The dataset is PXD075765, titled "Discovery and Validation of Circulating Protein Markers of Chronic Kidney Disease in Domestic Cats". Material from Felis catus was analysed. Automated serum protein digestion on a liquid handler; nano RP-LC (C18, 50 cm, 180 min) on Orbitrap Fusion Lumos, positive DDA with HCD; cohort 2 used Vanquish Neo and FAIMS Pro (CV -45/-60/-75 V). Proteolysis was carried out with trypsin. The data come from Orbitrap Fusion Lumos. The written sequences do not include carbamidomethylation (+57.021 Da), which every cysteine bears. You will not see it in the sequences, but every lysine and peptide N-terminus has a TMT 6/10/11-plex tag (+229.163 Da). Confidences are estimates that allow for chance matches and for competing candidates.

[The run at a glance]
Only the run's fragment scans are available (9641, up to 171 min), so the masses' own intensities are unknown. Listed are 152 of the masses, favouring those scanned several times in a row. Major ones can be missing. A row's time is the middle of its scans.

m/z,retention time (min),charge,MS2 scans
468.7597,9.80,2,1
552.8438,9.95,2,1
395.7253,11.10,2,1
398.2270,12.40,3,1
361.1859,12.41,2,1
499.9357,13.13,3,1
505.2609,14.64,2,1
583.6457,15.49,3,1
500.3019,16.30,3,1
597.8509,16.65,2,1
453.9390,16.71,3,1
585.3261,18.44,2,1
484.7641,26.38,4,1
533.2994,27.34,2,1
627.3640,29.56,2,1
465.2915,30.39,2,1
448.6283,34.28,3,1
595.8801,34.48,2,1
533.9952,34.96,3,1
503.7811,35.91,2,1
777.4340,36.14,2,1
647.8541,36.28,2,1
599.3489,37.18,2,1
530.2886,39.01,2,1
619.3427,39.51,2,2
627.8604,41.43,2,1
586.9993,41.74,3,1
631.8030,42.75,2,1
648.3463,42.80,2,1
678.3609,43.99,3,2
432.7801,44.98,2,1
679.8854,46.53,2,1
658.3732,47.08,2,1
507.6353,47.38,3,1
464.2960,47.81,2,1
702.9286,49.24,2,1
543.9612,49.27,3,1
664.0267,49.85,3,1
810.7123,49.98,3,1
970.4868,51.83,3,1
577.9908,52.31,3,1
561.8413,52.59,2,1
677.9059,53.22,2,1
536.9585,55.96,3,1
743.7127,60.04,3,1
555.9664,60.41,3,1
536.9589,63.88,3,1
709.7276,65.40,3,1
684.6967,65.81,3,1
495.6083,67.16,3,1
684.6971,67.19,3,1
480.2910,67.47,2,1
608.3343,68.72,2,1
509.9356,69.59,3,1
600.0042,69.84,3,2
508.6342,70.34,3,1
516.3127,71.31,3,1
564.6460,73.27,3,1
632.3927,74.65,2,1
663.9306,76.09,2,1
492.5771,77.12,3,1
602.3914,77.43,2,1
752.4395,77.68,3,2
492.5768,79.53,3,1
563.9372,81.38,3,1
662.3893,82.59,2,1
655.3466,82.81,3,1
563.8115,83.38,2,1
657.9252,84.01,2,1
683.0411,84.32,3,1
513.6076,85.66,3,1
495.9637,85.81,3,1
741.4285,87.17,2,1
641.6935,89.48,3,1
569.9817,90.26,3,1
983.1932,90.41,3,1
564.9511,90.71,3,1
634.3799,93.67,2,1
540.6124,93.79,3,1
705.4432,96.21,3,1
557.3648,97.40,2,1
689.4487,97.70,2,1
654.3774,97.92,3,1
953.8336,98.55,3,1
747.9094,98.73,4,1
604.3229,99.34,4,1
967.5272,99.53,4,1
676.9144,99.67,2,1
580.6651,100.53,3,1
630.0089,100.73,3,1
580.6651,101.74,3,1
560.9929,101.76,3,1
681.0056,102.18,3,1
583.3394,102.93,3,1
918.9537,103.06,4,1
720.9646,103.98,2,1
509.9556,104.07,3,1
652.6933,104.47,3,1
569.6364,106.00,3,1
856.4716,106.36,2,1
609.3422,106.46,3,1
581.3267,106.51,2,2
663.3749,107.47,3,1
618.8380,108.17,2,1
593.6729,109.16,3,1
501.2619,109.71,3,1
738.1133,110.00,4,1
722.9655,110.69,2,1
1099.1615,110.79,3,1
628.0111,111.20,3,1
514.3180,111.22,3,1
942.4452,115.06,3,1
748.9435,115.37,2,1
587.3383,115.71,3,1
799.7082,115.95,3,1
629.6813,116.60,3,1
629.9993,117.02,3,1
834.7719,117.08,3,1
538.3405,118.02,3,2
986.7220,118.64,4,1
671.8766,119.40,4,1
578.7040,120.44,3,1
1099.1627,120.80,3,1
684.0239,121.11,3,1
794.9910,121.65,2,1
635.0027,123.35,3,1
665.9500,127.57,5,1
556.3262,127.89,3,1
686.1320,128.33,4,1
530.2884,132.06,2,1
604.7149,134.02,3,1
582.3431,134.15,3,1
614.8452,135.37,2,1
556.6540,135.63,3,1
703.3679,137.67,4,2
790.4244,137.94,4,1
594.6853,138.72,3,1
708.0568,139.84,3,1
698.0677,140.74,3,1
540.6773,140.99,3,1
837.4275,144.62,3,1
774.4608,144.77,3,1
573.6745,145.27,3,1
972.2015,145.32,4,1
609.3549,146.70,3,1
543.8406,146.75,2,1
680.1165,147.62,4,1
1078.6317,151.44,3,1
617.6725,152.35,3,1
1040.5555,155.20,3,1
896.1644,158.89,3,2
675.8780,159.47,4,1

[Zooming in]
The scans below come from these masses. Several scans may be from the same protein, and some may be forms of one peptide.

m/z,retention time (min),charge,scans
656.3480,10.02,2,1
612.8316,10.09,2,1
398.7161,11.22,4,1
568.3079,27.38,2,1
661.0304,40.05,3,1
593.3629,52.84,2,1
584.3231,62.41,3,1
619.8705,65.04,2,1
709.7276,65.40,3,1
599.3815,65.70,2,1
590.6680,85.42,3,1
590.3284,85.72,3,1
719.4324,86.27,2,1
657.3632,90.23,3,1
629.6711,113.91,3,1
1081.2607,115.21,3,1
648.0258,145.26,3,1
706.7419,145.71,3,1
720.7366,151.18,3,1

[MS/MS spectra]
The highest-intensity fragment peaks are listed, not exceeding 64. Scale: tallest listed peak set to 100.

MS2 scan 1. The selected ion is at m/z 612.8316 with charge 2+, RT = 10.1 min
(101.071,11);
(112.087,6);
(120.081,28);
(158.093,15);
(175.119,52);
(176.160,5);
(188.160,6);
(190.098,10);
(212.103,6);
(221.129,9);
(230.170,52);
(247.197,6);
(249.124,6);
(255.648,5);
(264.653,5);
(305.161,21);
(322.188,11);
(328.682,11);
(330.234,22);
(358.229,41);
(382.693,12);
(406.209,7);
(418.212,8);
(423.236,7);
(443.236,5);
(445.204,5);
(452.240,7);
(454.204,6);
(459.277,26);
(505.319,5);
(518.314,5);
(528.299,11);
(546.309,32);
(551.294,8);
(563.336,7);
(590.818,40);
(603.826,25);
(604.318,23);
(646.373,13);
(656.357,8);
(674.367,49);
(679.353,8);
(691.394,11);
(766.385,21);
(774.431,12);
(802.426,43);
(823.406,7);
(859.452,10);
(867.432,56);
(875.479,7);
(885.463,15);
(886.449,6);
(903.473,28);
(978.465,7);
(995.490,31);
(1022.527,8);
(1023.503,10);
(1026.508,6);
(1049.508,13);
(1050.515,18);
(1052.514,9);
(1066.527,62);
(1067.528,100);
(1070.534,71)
Matches: {"QTSQQTFR": "99%"}
From: Sushi domain-containing protein (CFH, A0ABI7ZF47)
Marked peaks: imm. Q at 101.071 | imm. R-NH3 at 112.087 | imm. F at 120.081 | y1-NH3 at 158.093 | y1 at 175.119 | internal TF-CO at 221.129 | whole tag at 230.170 | internal TF at 249.124 | y2-NH3 at 305.161 | y2 at 322.188 | a1 at 330.234 | b1 at 358.229 | y3-NH3 at 406.209 | y3 at 423.236 | internal TSQQ at 445.204 | b2 at 459.277 | a3 at 518.314 | b3-H2O at 528.299 | b3 at 546.309 | y4 at 551.294 | parent-H2O(2+) at 603.826 | parent-NH3(2+) at 604.318 | a4 at 646.373 | b4-H2O at 656.357 | b4 at 674.367 | y5 at 679.353 | y6 at 766.385 | a5 at 774.431 | b5 at 802.426 | y7 at 867.432 | a6 at 875.479 | b6-H2O at 885.463 | b6-NH3 at 886.449 | b6 at 903.473

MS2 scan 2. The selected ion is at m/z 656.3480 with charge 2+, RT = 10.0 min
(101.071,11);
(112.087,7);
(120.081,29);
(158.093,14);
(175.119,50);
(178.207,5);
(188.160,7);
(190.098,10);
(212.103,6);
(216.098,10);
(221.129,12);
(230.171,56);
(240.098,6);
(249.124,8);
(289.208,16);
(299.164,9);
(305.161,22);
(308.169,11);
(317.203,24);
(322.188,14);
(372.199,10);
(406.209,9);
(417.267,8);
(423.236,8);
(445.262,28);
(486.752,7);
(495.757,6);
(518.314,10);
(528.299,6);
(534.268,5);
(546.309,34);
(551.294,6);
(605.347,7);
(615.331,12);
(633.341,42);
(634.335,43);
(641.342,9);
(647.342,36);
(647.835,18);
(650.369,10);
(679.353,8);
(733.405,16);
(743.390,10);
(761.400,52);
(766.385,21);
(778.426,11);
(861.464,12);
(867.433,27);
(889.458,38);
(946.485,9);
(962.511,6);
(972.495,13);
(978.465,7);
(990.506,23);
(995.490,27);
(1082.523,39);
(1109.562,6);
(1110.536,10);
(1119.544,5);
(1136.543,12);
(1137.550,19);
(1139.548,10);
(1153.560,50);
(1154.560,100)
Compared with scan 1, this peptide measures about 87.03 Da heavier. Recurring here: scan 1's y1, y2, y3, y4, y5, y6 and y7. Shifted by that mass: that scan's b1 to 445.262 (b2 here), b2 to 546.309 (b3 here), b3 to 633.341 (b4 here), b4 to 761.400 (b5 here), b5 to 889.458 (b6 here).
Matches: {"SQTSQQTFR": "99%"}
From: Sushi domain-containing protein (CFH, A0ABI7ZF47)
Marked peaks: imm. Q at 101.071 | imm. R-NH3 at 112.087 | imm. F at 120.081 | y1-NH3 at 158.093 | y1 at 175.119 | internal SQ at 216.098 | internal TF-CO at 221.129 | whole tag at 230.171 | internal TF at 249.124 | a1 at 289.208 | y2-NH3 at 305.161 | b1 at 317.203 | y2 at 322.188 | y3-NH3 at 406.209 | a2 at 417.267 | y3 at 423.236 | b2 at 445.262 | a3 at 518.314 | b3-H2O at 528.299 | y4-NH3 at 534.268 | b3 at 546.309 | y4 at 551.294 | a4 at 605.347 | b4-H2O at 615.331 | b4 at 633.341 | parent-H2O(2+) at 647.342 | parent-NH3(2+) at 647.835 | y5 at 679.353 | a5 at 733.405 | b5-H2O at 743.390 | b5 at 761.400 | y6 at 766.385 | a6 at 861.464 | y7 at 867.433 | b6 at 889.458 | a7 at 962.511 | b7-H2O at 972.495 | y8-NH3 at 978.465 | b7 at 990.506 | y8 at 995.490

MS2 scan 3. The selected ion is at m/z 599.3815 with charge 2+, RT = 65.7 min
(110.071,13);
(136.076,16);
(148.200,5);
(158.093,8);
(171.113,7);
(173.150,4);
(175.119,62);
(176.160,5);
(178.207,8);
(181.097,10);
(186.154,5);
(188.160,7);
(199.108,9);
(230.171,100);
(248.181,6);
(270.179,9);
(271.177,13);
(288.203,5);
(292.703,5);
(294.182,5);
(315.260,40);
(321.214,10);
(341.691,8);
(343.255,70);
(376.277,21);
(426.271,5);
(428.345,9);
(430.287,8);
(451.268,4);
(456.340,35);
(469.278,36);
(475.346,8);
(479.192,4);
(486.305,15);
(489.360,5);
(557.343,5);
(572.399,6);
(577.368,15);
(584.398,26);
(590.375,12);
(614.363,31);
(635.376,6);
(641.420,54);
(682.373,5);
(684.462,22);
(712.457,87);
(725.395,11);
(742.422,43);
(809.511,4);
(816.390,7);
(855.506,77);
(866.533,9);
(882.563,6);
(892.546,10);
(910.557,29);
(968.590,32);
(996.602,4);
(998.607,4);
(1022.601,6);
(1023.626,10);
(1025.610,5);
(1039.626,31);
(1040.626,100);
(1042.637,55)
Matches: {"LIQGAPTIR": "99%"}
From: Insulin-like growth factor-binding protein 2 (FRZB, A0ABI7YYT0)
Marked peaks: y1-NH3 at 158.093 | internal PT-CO at 171.113 | y1 at 175.119 | internal PT-H2O at 181.097 | internal PT at 199.108 | whole tag at 230.171 | y2-NH3 at 271.177 | y2 at 288.203 | a1 at 315.260 | b1 at 343.255 | a2 at 428.345 | b2 at 456.340 | y4-NH3 at 469.278 | y4 at 486.305 | y5 at 557.343 | b3 at 584.398 | parent-H2O(2+) at 590.375 | y6 at 614.363 | b4 at 641.420 | a5 at 684.462 | b5 at 712.457 | y7-NH3 at 725.395 | y7 at 742.422 | b6 at 809.511 | y8 at 855.506 | a7 at 882.563 | b7-H2O at 892.546 | b7 at 910.557

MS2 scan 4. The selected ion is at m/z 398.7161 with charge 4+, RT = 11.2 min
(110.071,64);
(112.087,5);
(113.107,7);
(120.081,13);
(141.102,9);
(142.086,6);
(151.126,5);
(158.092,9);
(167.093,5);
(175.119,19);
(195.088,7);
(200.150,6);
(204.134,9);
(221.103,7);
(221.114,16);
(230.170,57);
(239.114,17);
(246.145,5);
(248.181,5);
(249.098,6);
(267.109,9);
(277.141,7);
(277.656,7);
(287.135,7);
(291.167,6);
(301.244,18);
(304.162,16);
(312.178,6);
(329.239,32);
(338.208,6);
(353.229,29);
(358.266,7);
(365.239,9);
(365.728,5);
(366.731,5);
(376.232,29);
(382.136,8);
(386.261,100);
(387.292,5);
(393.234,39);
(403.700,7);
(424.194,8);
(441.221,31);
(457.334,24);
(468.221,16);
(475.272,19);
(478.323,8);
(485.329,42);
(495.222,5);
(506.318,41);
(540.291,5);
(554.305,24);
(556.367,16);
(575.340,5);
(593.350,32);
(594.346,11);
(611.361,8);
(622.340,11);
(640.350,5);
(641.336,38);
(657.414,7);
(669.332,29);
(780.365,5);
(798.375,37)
Matches: {"VGVATHEDIHRE": "99%"}
From: Protein S100 (S100A8, A0ABI7WQM1)
Marked peaks: imm. H at 110.071 | imm. R-NH3 at 112.087 | internal TH-H2O at 221.103 | y3(2+) at 221.114 | whole tag at 230.170 | internal TH at 239.114 | internal HE-H2O at 249.098 | internal HE at 267.109 | y4(2+) at 277.656 | y2-NH3 at 287.135 | a1 at 301.244 | y2 at 304.162 | b1 at 329.239 | a2 at 358.266 | internal HED at 382.136 | b2 at 386.261 | y3-NH3 at 424.194 | y3 at 441.221 | a3 at 457.334 | y7(2+) at 468.221 | b3 at 485.329 | internal HEDI at 495.222 | y4 at 554.305 | b4 at 556.367 | b5 at 657.414 | y5 at 669.332 | y6-H2O at 780.365 | y6 at 798.375

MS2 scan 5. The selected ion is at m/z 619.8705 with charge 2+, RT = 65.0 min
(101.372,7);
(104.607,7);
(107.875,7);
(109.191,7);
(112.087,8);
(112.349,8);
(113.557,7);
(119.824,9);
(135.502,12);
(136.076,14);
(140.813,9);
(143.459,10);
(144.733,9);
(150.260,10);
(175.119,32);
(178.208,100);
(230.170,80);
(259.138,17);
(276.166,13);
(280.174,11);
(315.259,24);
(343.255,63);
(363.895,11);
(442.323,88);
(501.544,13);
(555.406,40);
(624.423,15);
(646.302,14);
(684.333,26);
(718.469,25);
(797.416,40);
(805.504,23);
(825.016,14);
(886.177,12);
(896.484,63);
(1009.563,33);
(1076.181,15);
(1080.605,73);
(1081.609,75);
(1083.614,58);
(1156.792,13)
Matches: {"IVIYSASTR": "60%", "VIIYSASTR": "15%"}
The peaks leave doubt about the order of one residue pair.
Marked peaks, assuming the first: imm. R-NH3 at 112.087 | imm. Y at 136.076 | y1 at 175.119 | whole tag at 230.170 | y2-NH3 at 259.138 | y2 at 276.166 | a1 at 315.259 | b1 at 343.255 | b2 at 442.323 | b3 at 555.406 | y6 at 684.333 | b4 at 718.469 | y7 at 797.416 | b5 at 805.504 | y8 at 896.484

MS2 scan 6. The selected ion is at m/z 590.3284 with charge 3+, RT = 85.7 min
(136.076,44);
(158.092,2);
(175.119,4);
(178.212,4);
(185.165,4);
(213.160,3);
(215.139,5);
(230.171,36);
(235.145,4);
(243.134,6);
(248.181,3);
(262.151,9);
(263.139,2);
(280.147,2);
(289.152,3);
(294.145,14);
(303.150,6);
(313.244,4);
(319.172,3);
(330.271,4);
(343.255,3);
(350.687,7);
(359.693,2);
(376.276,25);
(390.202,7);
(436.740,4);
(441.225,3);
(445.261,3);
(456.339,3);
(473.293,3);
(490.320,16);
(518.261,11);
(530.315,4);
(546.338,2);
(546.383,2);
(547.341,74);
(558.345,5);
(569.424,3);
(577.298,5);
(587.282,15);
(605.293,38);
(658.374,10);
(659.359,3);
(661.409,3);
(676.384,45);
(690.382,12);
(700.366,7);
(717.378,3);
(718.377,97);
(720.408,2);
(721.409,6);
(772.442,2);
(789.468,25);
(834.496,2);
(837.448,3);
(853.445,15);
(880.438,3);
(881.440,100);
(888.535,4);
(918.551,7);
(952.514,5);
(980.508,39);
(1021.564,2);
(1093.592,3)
Matches: {"CQSLYVLEGNK": "99%"}
From: Sushi domain-containing protein (CFH, A0ABI7ZF47)
Marked peaks: imm. Y at 136.076 | internal VL-CO at 185.165 | internal VL at 213.160 | internal LE-CO at 215.139 | whole tag at 230.171 | internal YV-CO at 235.145 | internal LE at 243.134 | internal YV at 263.139 | y1 at 376.276 | b1 at 390.202 | y2-NH3 at 473.293 | y2 at 490.320 | b2 at 518.261 | y3-NH3 at 530.315 | y3 at 547.341 | a3 at 577.298 | b3-H2O at 587.282 | b3 at 605.293 | y4-H2O at 658.374 | y4-NH3 at 659.359 | y4 at 676.384 | a4 at 690.382 | b4-H2O at 700.366 | b4 at 718.377 | y5-NH3 at 772.442 | y5 at 789.468 | a5 at 853.445 | b5 at 881.440 | y6 at 888.535 | a6 at 952.514 | b6 at 980.508 | b7 at 1093.592

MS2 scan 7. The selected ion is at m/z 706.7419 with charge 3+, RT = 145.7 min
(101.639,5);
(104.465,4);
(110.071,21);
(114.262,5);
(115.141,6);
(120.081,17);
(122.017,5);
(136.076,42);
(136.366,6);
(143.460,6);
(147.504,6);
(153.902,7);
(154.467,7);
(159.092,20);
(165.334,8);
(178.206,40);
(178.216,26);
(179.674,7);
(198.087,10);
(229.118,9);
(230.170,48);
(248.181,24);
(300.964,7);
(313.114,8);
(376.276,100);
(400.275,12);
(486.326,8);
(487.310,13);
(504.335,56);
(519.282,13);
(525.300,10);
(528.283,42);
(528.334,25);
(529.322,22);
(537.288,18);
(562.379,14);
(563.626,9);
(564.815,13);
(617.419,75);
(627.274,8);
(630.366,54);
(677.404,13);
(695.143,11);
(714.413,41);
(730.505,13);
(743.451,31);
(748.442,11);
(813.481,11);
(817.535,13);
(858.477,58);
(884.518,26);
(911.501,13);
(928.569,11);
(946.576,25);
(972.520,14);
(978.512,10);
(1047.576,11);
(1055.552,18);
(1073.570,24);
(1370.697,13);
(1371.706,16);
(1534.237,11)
Matches: {"GLETIDNTVESILQK": "99%"}
From: Lipid-binding serum glycoprotein N-terminal domain-containing protein (BPIFA2, A0ABI8AD10)
Marked peaks: internal ID at 229.118 | whole tag at 230.170 | y1 at 376.276 | b2 at 400.275 | y2-H2O at 486.326 | y2-NH3 at 487.310 | y2 at 504.335 | b3 at 529.322 | y3 at 617.419 | b4 at 630.366 | y4 at 730.505 | b5 at 743.451 | y5 at 817.535 | b6 at 858.477 | y6-H2O at 928.569 | y6 at 946.576 | b7 at 972.520 | b8-H2O at 1055.552 | b8 at 1073.570 | b11-H2O at 1370.697 | b11-H2O 13C at 1371.706

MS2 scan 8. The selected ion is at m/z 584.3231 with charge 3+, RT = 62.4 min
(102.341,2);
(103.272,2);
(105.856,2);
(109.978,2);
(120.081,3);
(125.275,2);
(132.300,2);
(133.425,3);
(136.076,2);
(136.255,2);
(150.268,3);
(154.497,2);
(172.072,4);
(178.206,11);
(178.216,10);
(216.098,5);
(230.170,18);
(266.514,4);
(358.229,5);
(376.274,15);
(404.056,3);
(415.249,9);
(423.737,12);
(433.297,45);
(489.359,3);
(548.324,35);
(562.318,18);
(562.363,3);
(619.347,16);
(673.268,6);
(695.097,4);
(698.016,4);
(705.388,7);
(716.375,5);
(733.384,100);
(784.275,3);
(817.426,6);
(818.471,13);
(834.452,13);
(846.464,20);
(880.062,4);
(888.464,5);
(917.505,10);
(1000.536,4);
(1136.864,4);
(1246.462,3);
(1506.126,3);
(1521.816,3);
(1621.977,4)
Matches: {"QGFGNIATNADGK": "99%"}
From: Fibrinogen beta chain (FGB, A0ABI7Z0Z5)
Marked peaks: imm. F at 120.081 | internal GN at 172.072 | internal TN at 216.098 | whole tag at 230.170 | b1 at 358.229 | y1 at 376.274 | b2 at 415.249 | y2 at 433.297 | y3 at 548.324 | b3 at 562.318 | a5 at 705.388 | y5-NH3 at 716.375 | b5 at 733.384 | y6-NH3 at 817.426 | a6 at 818.471 | y6 at 834.452 | b6 at 846.464 | y7-NH3 at 888.464 | b7 at 917.505 | b8-H2O at 1000.536

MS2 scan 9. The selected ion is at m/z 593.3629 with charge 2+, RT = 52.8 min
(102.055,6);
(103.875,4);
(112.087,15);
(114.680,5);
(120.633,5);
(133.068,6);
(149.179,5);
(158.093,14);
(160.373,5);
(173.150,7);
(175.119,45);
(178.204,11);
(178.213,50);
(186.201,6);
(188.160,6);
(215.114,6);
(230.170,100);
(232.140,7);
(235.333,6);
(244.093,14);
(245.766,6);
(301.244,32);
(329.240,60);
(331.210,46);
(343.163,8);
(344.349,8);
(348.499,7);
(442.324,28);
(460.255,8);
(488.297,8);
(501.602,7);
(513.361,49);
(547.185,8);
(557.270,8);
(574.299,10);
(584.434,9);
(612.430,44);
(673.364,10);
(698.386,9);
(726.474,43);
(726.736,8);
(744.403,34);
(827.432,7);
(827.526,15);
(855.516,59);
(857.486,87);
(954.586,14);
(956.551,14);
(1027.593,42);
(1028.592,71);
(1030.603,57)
Matches: {"VIAVNEVGR": "99%"}
From: Cell adhesion molecule L1 like (CHL1, A0ABI7W185)
Marked peaks: imm. E at 102.055 | imm. R-NH3 at 112.087 | y1-NH3 at 158.093 | y1 at 175.119 | y2-NH3 at 215.114 | whole tag at 230.170 | y2 at 232.140 | internal NE at 244.093 | a1 at 301.244 | b1 at 329.240 | y3 at 331.210 | internal VNE at 343.163 | b2 at 442.324 | y4 at 460.255 | b3 at 513.361 | y5-NH3 at 557.270 | y5 at 574.299 | a4 at 584.434 | b4 at 612.430 | y6 at 673.364 | b5 at 726.474 | y7 at 744.403 | a6 at 827.526 | b6 at 855.516 | y8 at 857.486 | b7 at 954.586

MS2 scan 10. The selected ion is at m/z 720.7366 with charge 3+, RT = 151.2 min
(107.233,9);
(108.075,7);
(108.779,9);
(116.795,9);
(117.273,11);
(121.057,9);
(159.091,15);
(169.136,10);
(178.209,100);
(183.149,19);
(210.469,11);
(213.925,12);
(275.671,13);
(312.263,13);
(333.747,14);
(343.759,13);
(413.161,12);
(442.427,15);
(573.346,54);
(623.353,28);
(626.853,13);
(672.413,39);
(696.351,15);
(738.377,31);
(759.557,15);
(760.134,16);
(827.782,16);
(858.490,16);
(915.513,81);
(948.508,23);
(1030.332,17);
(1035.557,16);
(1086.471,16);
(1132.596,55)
Matches: {"ITEVWGIPSPIDTVFTR": "99%"}
From: SMB domain-containing protein (A0ABI7WAW8)
Marked peaks: imm. W at 159.091 | b3 at 573.346 | y5 at 623.353 | b4 at 672.413 | y6 at 738.377 | b5 at 858.490 | b6 at 915.513 | y8 at 948.508 | y9 at 1035.557 | y10 at 1132.596

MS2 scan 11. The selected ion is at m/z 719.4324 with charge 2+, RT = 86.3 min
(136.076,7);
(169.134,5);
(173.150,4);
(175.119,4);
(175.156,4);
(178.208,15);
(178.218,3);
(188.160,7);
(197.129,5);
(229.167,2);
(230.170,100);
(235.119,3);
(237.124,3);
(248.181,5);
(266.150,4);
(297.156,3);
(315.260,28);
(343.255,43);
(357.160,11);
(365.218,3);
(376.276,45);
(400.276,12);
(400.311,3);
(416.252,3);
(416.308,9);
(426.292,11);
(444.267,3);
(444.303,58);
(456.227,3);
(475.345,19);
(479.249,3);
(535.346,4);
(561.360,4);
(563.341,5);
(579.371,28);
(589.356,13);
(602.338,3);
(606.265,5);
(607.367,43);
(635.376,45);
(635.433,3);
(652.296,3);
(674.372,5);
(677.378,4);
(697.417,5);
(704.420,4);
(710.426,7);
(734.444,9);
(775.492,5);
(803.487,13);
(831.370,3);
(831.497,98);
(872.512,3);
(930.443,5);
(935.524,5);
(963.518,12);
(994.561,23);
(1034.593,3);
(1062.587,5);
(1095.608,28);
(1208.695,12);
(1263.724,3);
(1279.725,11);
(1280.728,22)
Matches: {"LTYPVCVK": "99%"}
From: Sushi domain-containing protein (CFH, A0ABI7ZF47)
Marked peaks: imm. Y at 136.076 | internal PV-CO at 169.134 | internal PV at 197.129 | whole tag at 230.170 | a1 at 315.260 | b1 at 343.255 | internal PVC at 357.160 | y1 at 376.276 | y5(2+) at 416.252 | a2 at 416.308 | b2-H2O at 426.292 | b2 at 444.303 | internal PVCV at 456.227 | y2 at 475.345 | a3 at 579.371 | b3-H2O at 589.356 | b3 at 607.367 | y3 at 635.376 | b4 at 704.420 | parent-H2O(2+) at 710.426 | y4 at 734.444 | a5 at 775.492 | b5 at 803.487 | y5 at 831.497 | a6 at 935.524 | b6 at 963.518 | y6 at 994.561 | a7 at 1034.593 | b7 at 1062.587 | y7 at 1095.608

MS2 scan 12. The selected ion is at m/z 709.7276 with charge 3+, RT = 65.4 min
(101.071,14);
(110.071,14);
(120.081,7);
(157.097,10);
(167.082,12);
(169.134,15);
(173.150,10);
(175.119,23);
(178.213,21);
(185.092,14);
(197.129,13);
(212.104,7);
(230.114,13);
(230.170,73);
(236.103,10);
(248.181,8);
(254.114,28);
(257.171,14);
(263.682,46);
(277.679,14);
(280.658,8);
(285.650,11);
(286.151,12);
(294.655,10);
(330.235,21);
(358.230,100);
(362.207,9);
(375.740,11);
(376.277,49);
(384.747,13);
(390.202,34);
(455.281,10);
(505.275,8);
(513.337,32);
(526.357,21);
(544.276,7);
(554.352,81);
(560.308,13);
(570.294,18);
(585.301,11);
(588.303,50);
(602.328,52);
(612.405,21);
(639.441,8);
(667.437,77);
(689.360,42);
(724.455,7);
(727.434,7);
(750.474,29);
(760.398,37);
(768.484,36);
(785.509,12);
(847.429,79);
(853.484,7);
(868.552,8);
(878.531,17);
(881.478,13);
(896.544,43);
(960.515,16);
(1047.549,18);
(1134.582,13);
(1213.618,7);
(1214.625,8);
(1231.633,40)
Matches: {"QPVLTQPSSLSASPGTTAR": "99%"}
From: Ig lambda variable (A0A291NHB4)
Marked peaks: imm. Q at 101.071 | internal PS-CO at 157.097 | internal PS-H2O at 167.082 | internal PV-CO at 169.134 | y1 at 175.119 | internal PS at 185.092 | internal PV at 197.129 | internal TQ-H2O at 212.104 | internal TQ at 230.114 | whole tag at 230.170 | a1 at 330.235 | b1 at 358.230 | b2 at 455.281 | y5 at 505.275 | a3 at 526.357 | b3 at 554.352 | y6-NH3 at 585.301 | y6 at 602.328 | a4 at 639.441 | b4 at 667.437 | y7 at 689.360 | b5-H2O at 750.474 | y8 at 760.398 | b5 at 768.484 | y9 at 847.429 | a6 at 868.552 | b6-H2O at 878.531 | b6 at 896.544 | y10 at 960.515 | y11 at 1047.549 | y12 at 1134.582 | y13-H2O at 1213.618 | y13-H2O 13C at 1214.625 | y13 at 1231.633

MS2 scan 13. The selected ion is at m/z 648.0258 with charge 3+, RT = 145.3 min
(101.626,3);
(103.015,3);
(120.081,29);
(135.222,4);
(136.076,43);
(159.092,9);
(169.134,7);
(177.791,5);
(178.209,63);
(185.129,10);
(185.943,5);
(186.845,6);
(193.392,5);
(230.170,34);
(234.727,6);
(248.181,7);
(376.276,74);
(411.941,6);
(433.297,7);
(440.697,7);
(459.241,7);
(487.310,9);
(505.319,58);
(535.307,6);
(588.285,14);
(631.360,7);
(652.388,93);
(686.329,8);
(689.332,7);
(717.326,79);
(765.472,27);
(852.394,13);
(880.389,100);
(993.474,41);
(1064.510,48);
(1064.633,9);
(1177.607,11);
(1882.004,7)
Matches: {"NDEEYLALIFEK": "99%"}
From: Sulfhydryl oxidase (QSOX1, A0ABI7WBG7)
Marked peaks: imm. F at 120.081 | imm. Y at 136.076 | internal LA at 185.129 | whole tag at 230.170 | y1 at 376.276 | b2 at 459.241 | y2-H2O at 487.310 | y2 at 505.319 | b3 at 588.285 | y3 at 652.388 | a4 at 689.332 | b4 at 717.326 | y4 at 765.472 | a5 at 852.394 | b5 at 880.389 | b6 at 993.474 | b7 at 1064.510

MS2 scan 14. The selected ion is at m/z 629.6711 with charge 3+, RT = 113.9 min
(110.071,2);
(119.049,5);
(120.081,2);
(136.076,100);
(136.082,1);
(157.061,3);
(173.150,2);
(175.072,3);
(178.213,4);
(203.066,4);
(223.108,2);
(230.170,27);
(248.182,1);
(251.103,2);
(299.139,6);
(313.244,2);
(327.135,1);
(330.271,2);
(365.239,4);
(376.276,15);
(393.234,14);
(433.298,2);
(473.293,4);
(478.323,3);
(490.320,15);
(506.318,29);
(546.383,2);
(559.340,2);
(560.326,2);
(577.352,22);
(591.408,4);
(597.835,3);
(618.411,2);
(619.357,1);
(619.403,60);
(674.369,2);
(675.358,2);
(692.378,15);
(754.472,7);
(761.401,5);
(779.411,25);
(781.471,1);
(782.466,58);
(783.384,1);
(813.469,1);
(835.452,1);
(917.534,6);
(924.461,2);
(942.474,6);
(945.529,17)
Matches: {"YLLYYYSDSNK": "99%"}
From: a variant or close relative of Ig lambda variable (A0A291NHB4)
Marked peaks: imm. Y at 136.076 | internal SD-CO at 175.072 | internal SD at 203.066 | internal YS-CO at 223.108 | whole tag at 230.170 | internal YS at 251.103 | internal YY-CO at 299.139 | internal YY at 327.135 | a1 at 365.239 | y1 at 376.276 | b1 at 393.234 | y2-NH3 at 473.293 | a2 at 478.323 | y2 at 490.320 | b2 at 506.318 | y3-H2O at 559.340 | y3-NH3 at 560.326 | y3 at 577.352 | a3 at 591.408 | b3 at 619.403 | y4-H2O at 674.369 | y4-NH3 at 675.358 | y4 at 692.378 | a4 at 754.472 | y5-H2O at 761.401 | y5 at 779.411 | b4 at 782.466 | a5 at 917.534 | y6-H2O at 924.461 | y6 at 942.474 | b5 at 945.529

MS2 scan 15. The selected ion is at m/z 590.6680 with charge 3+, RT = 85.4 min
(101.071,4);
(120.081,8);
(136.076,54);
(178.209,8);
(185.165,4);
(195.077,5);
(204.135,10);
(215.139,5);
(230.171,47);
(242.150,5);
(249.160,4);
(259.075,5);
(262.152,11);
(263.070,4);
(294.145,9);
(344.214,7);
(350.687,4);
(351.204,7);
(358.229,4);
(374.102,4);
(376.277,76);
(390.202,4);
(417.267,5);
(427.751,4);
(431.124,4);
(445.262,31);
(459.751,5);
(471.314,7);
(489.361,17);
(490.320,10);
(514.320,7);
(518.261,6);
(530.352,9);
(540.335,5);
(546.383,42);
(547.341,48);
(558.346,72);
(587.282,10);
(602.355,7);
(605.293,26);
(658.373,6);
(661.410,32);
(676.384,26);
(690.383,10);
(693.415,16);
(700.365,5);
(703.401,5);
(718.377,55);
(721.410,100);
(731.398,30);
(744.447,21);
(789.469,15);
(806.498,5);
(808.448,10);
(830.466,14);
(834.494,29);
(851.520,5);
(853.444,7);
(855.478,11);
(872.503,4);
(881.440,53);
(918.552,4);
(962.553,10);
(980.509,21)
Matches: {"CQSLYVLEGNK with an M+1 precursor": "90%"}
From: Sushi domain-containing protein (CFH, A0ABI7ZF47)
Marked peaks: imm. Q at 101.071 | imm. Y at 136.076 | whole tag at 230.171 | y1 at 376.277 | b1 at 390.202 | y2 at 490.320 | b2 at 518.261 | y3 at 547.341 | b3-H2O at 587.282 | b3 at 605.293 | y4-H2O at 658.373 | y4 at 676.384 | a4 at 690.383 | b4-H2O at 700.365 | b4 at 718.377 | y5 at 789.469 | a5 at 853.444 | b5 at 881.440 | b6 at 980.509

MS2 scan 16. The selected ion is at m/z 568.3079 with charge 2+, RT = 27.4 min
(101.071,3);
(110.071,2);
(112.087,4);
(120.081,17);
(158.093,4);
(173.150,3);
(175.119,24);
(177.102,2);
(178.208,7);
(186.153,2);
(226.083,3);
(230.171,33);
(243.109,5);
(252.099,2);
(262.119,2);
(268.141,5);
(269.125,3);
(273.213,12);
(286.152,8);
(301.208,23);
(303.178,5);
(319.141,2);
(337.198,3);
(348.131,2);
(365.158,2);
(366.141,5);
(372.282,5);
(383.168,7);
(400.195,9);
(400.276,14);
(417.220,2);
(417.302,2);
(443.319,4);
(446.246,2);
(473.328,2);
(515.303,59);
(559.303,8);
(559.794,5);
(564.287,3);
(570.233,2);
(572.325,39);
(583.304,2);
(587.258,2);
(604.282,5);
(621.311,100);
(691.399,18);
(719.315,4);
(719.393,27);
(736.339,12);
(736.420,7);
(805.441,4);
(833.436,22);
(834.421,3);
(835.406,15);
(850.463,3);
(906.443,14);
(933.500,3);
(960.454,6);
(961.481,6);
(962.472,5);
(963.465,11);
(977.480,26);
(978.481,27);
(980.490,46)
Matches: {"AVDGFNQR": "99%"}
From: Cathelicidin (CAMP, F1C962)
Marked peaks: imm. Q at 101.071 | imm. R-NH3 at 112.087 | imm. F at 120.081 | y1-NH3 at 158.093 | y1 at 175.119 | whole tag at 230.171 | internal NQ at 243.109 | internal FN at 262.119 | a1 at 273.213 | y2-NH3 at 286.152 | b1 at 301.208 | y2 at 303.178 | internal GFN at 319.141 | a2 at 372.282 | y3-NH3 at 400.195 | b2 at 400.276 | y3 at 417.220 | b3 at 515.303 | parent-H2O(2+) at 559.303 | parent-NH3(2+) at 559.794 | y4 at 564.287 | b4 at 572.325 | y5-NH3 at 604.282 | y5 at 621.311 | a5 at 691.399 | y6-NH3 at 719.315 | b5 at 719.393 | y6 at 736.339 | a6 at 805.441 | b6 at 833.436 | y7 at 835.406

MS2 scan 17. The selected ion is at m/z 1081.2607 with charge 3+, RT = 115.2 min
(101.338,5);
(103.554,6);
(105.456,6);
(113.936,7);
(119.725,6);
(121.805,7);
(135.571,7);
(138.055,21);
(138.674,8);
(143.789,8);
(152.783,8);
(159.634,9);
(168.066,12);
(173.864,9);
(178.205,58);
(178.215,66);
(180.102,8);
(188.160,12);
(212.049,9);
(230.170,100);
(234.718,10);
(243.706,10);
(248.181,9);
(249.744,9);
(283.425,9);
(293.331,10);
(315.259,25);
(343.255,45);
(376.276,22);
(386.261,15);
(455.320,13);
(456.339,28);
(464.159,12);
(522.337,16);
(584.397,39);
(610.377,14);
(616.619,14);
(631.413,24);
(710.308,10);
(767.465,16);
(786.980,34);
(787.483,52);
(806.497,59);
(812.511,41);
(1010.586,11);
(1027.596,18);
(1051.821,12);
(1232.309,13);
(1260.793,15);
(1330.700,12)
Matches: {"LLQLDSQPEGDEDPNTPKPVSFK": "90%"}
From: Cathelicidin (CAMP, F1C962)
Marked peaks: whole tag at 230.170 | a1 at 315.259 | b1 at 343.255 | y1 at 376.276 | b2 at 456.339 | b3 at 584.397 | y3 at 610.377 | internal PNTPK at 767.465 | y10(2+) at 786.980 | y10(2+) 13C at 787.483 | y5 at 806.497 | b5 at 812.511 | b7 at 1027.596

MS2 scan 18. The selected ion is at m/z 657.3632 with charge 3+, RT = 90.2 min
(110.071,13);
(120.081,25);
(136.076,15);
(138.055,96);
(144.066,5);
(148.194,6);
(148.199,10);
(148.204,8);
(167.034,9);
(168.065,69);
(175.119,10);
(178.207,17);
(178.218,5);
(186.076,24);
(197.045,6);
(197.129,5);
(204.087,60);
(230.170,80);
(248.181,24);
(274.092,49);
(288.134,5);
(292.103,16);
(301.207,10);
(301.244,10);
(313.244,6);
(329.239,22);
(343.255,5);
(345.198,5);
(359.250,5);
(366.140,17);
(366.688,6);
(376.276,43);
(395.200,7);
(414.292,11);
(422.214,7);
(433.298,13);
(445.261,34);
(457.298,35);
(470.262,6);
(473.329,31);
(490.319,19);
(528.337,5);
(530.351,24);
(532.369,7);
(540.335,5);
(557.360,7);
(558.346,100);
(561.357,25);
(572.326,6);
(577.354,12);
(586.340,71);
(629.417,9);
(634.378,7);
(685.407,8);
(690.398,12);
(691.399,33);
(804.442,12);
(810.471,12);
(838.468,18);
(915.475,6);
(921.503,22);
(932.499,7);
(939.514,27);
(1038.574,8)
Matches: {"ALYGGFTVQNEANK": "99%"}
From: Fibrinogen beta chain (FGB, A0ABI7Z0Z5)
Marked peaks: imm. F at 120.081 | imm. Y at 136.076 | whole tag at 230.170 | b1 at 301.207 | y1-NH3 at 359.250 | y1 at 376.276 | b2 at 414.292 | y2 at 490.319 | y3 at 561.357 | b3 at 577.354 | b4 at 634.378 | y4 at 690.398 | b5 at 691.399 | y5 at 804.442 | a6 at 810.471 | b6 at 838.468 | y6-NH3 at 915.475 | b7-H2O at 921.503 | y6 at 932.499 | b7 at 939.514 | b8 at 1038.574

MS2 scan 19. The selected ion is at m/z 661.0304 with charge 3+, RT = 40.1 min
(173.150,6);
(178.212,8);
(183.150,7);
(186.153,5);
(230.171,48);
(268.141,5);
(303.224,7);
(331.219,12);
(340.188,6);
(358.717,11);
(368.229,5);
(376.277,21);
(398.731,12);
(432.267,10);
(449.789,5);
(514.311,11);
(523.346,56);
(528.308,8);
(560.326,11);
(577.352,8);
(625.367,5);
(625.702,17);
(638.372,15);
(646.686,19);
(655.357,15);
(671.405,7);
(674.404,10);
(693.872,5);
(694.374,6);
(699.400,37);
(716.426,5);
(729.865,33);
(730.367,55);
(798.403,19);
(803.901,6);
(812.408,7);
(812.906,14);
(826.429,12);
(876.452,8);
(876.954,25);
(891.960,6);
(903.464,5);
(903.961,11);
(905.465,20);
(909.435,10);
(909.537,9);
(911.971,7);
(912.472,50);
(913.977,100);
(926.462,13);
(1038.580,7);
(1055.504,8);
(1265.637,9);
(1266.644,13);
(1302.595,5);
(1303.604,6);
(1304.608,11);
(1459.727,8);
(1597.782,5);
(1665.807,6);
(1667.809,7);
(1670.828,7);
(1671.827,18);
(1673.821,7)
Matches: {"TTQRPLEQCDFK": "90%"}
From: Cathelicidin (CAMP, F1C962)
Marked peaks: whole tag at 230.171 | a1 at 303.224 | b1 at 331.219 | internal PLE at 340.188 | b4(2+) at 358.717 | y1 at 376.277 | b5-NH3(2+) at 398.731 | b2 at 432.267 | y2 at 523.346 | b7(2+) at 528.308 | b3 at 560.326 | y3 at 638.372 | parent-NH3(3+) at 655.357 | b4-NH3 at 699.400 | b4 at 716.426 | b10(2+) at 729.865 | b10(2+) 13C at 730.367 | y4 at 798.403 | y5-NH3 at 909.435 | b6-NH3 at 909.537 | y5 at 926.462 | b7-NH3 at 1038.580 | y6 at 1055.504 | y8 at 1265.637 | y8 13C at 1266.644

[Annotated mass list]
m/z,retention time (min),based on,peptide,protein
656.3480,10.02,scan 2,SQTSQQTFR,CFH
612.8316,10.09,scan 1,QTSQQTFR,CFH
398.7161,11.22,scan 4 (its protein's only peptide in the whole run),VGVATHEDIHRE,S100A8 (rests on one peptide)
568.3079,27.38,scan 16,AVDGFNQR,CAMP
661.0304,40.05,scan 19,TTQRPLEQCDFK,CAMP
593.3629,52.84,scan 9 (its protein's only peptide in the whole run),VIAVNEVGR,CHL1 (rests on one peptide)
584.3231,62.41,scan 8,QGFGNIATNADGK,FGB
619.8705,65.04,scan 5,IVIYSASTR (uncertain),-
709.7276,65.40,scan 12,QPVLTQPSSLSASPGTTAR,Ig lambda variable (A0A291NHB4)
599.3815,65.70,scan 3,LIQGAPTIR,FRZB
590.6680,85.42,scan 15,CQSLYVLEGNK with an M+1 precursor,CFH
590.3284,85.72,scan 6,CQSLYVLEGNK,CFH
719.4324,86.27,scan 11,LTYPVCVK,CFH
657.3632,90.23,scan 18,ALYGGFTVQNEANK,FGB
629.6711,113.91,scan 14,YLLYYYSDSNK,a variant or close relative of Ig lambda variable (A0A291NHB4)
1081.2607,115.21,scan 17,LLQLDSQPEGDEDPNTPKPVSFK,CAMP
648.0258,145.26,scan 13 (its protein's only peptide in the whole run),NDEEYLALIFEK,QSOX1 (rests on one peptide)
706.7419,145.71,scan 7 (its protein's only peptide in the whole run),GLETIDNTVESILQK,BPIFA2 (rests on one peptide)
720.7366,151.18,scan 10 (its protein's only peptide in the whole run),ITEVWGIPSPIDTVFTR,SMB domain-containing protein (A0ABI7WAW8) (rests on one peptide)

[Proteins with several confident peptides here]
- Scans 1, 2, 6, 11 and 15: 4 peptides of Sushi domain-containing protein (CFH, A0ABI7ZF47). These scans cover residues 1086-1096, 1155-1163 and 1171-1178 of its 1181 residues.
- Scans 8 and 18: 2 peptides of Fibrinogen beta chain (FGB, A0ABI7Z0Z5). These scans cover residues 341-353 and 394-407 of its 531 residues.
- Scans 12 and 14: 2 peptides of Ig lambda variable (A0A291NHB4) or of its close relatives.
- Scans 16, 17 and 19: 3 peptides of Cathelicidin (CAMP, F1C962). These scans cover residues 41-48, 57-79 and 88-99 of its 171 residues.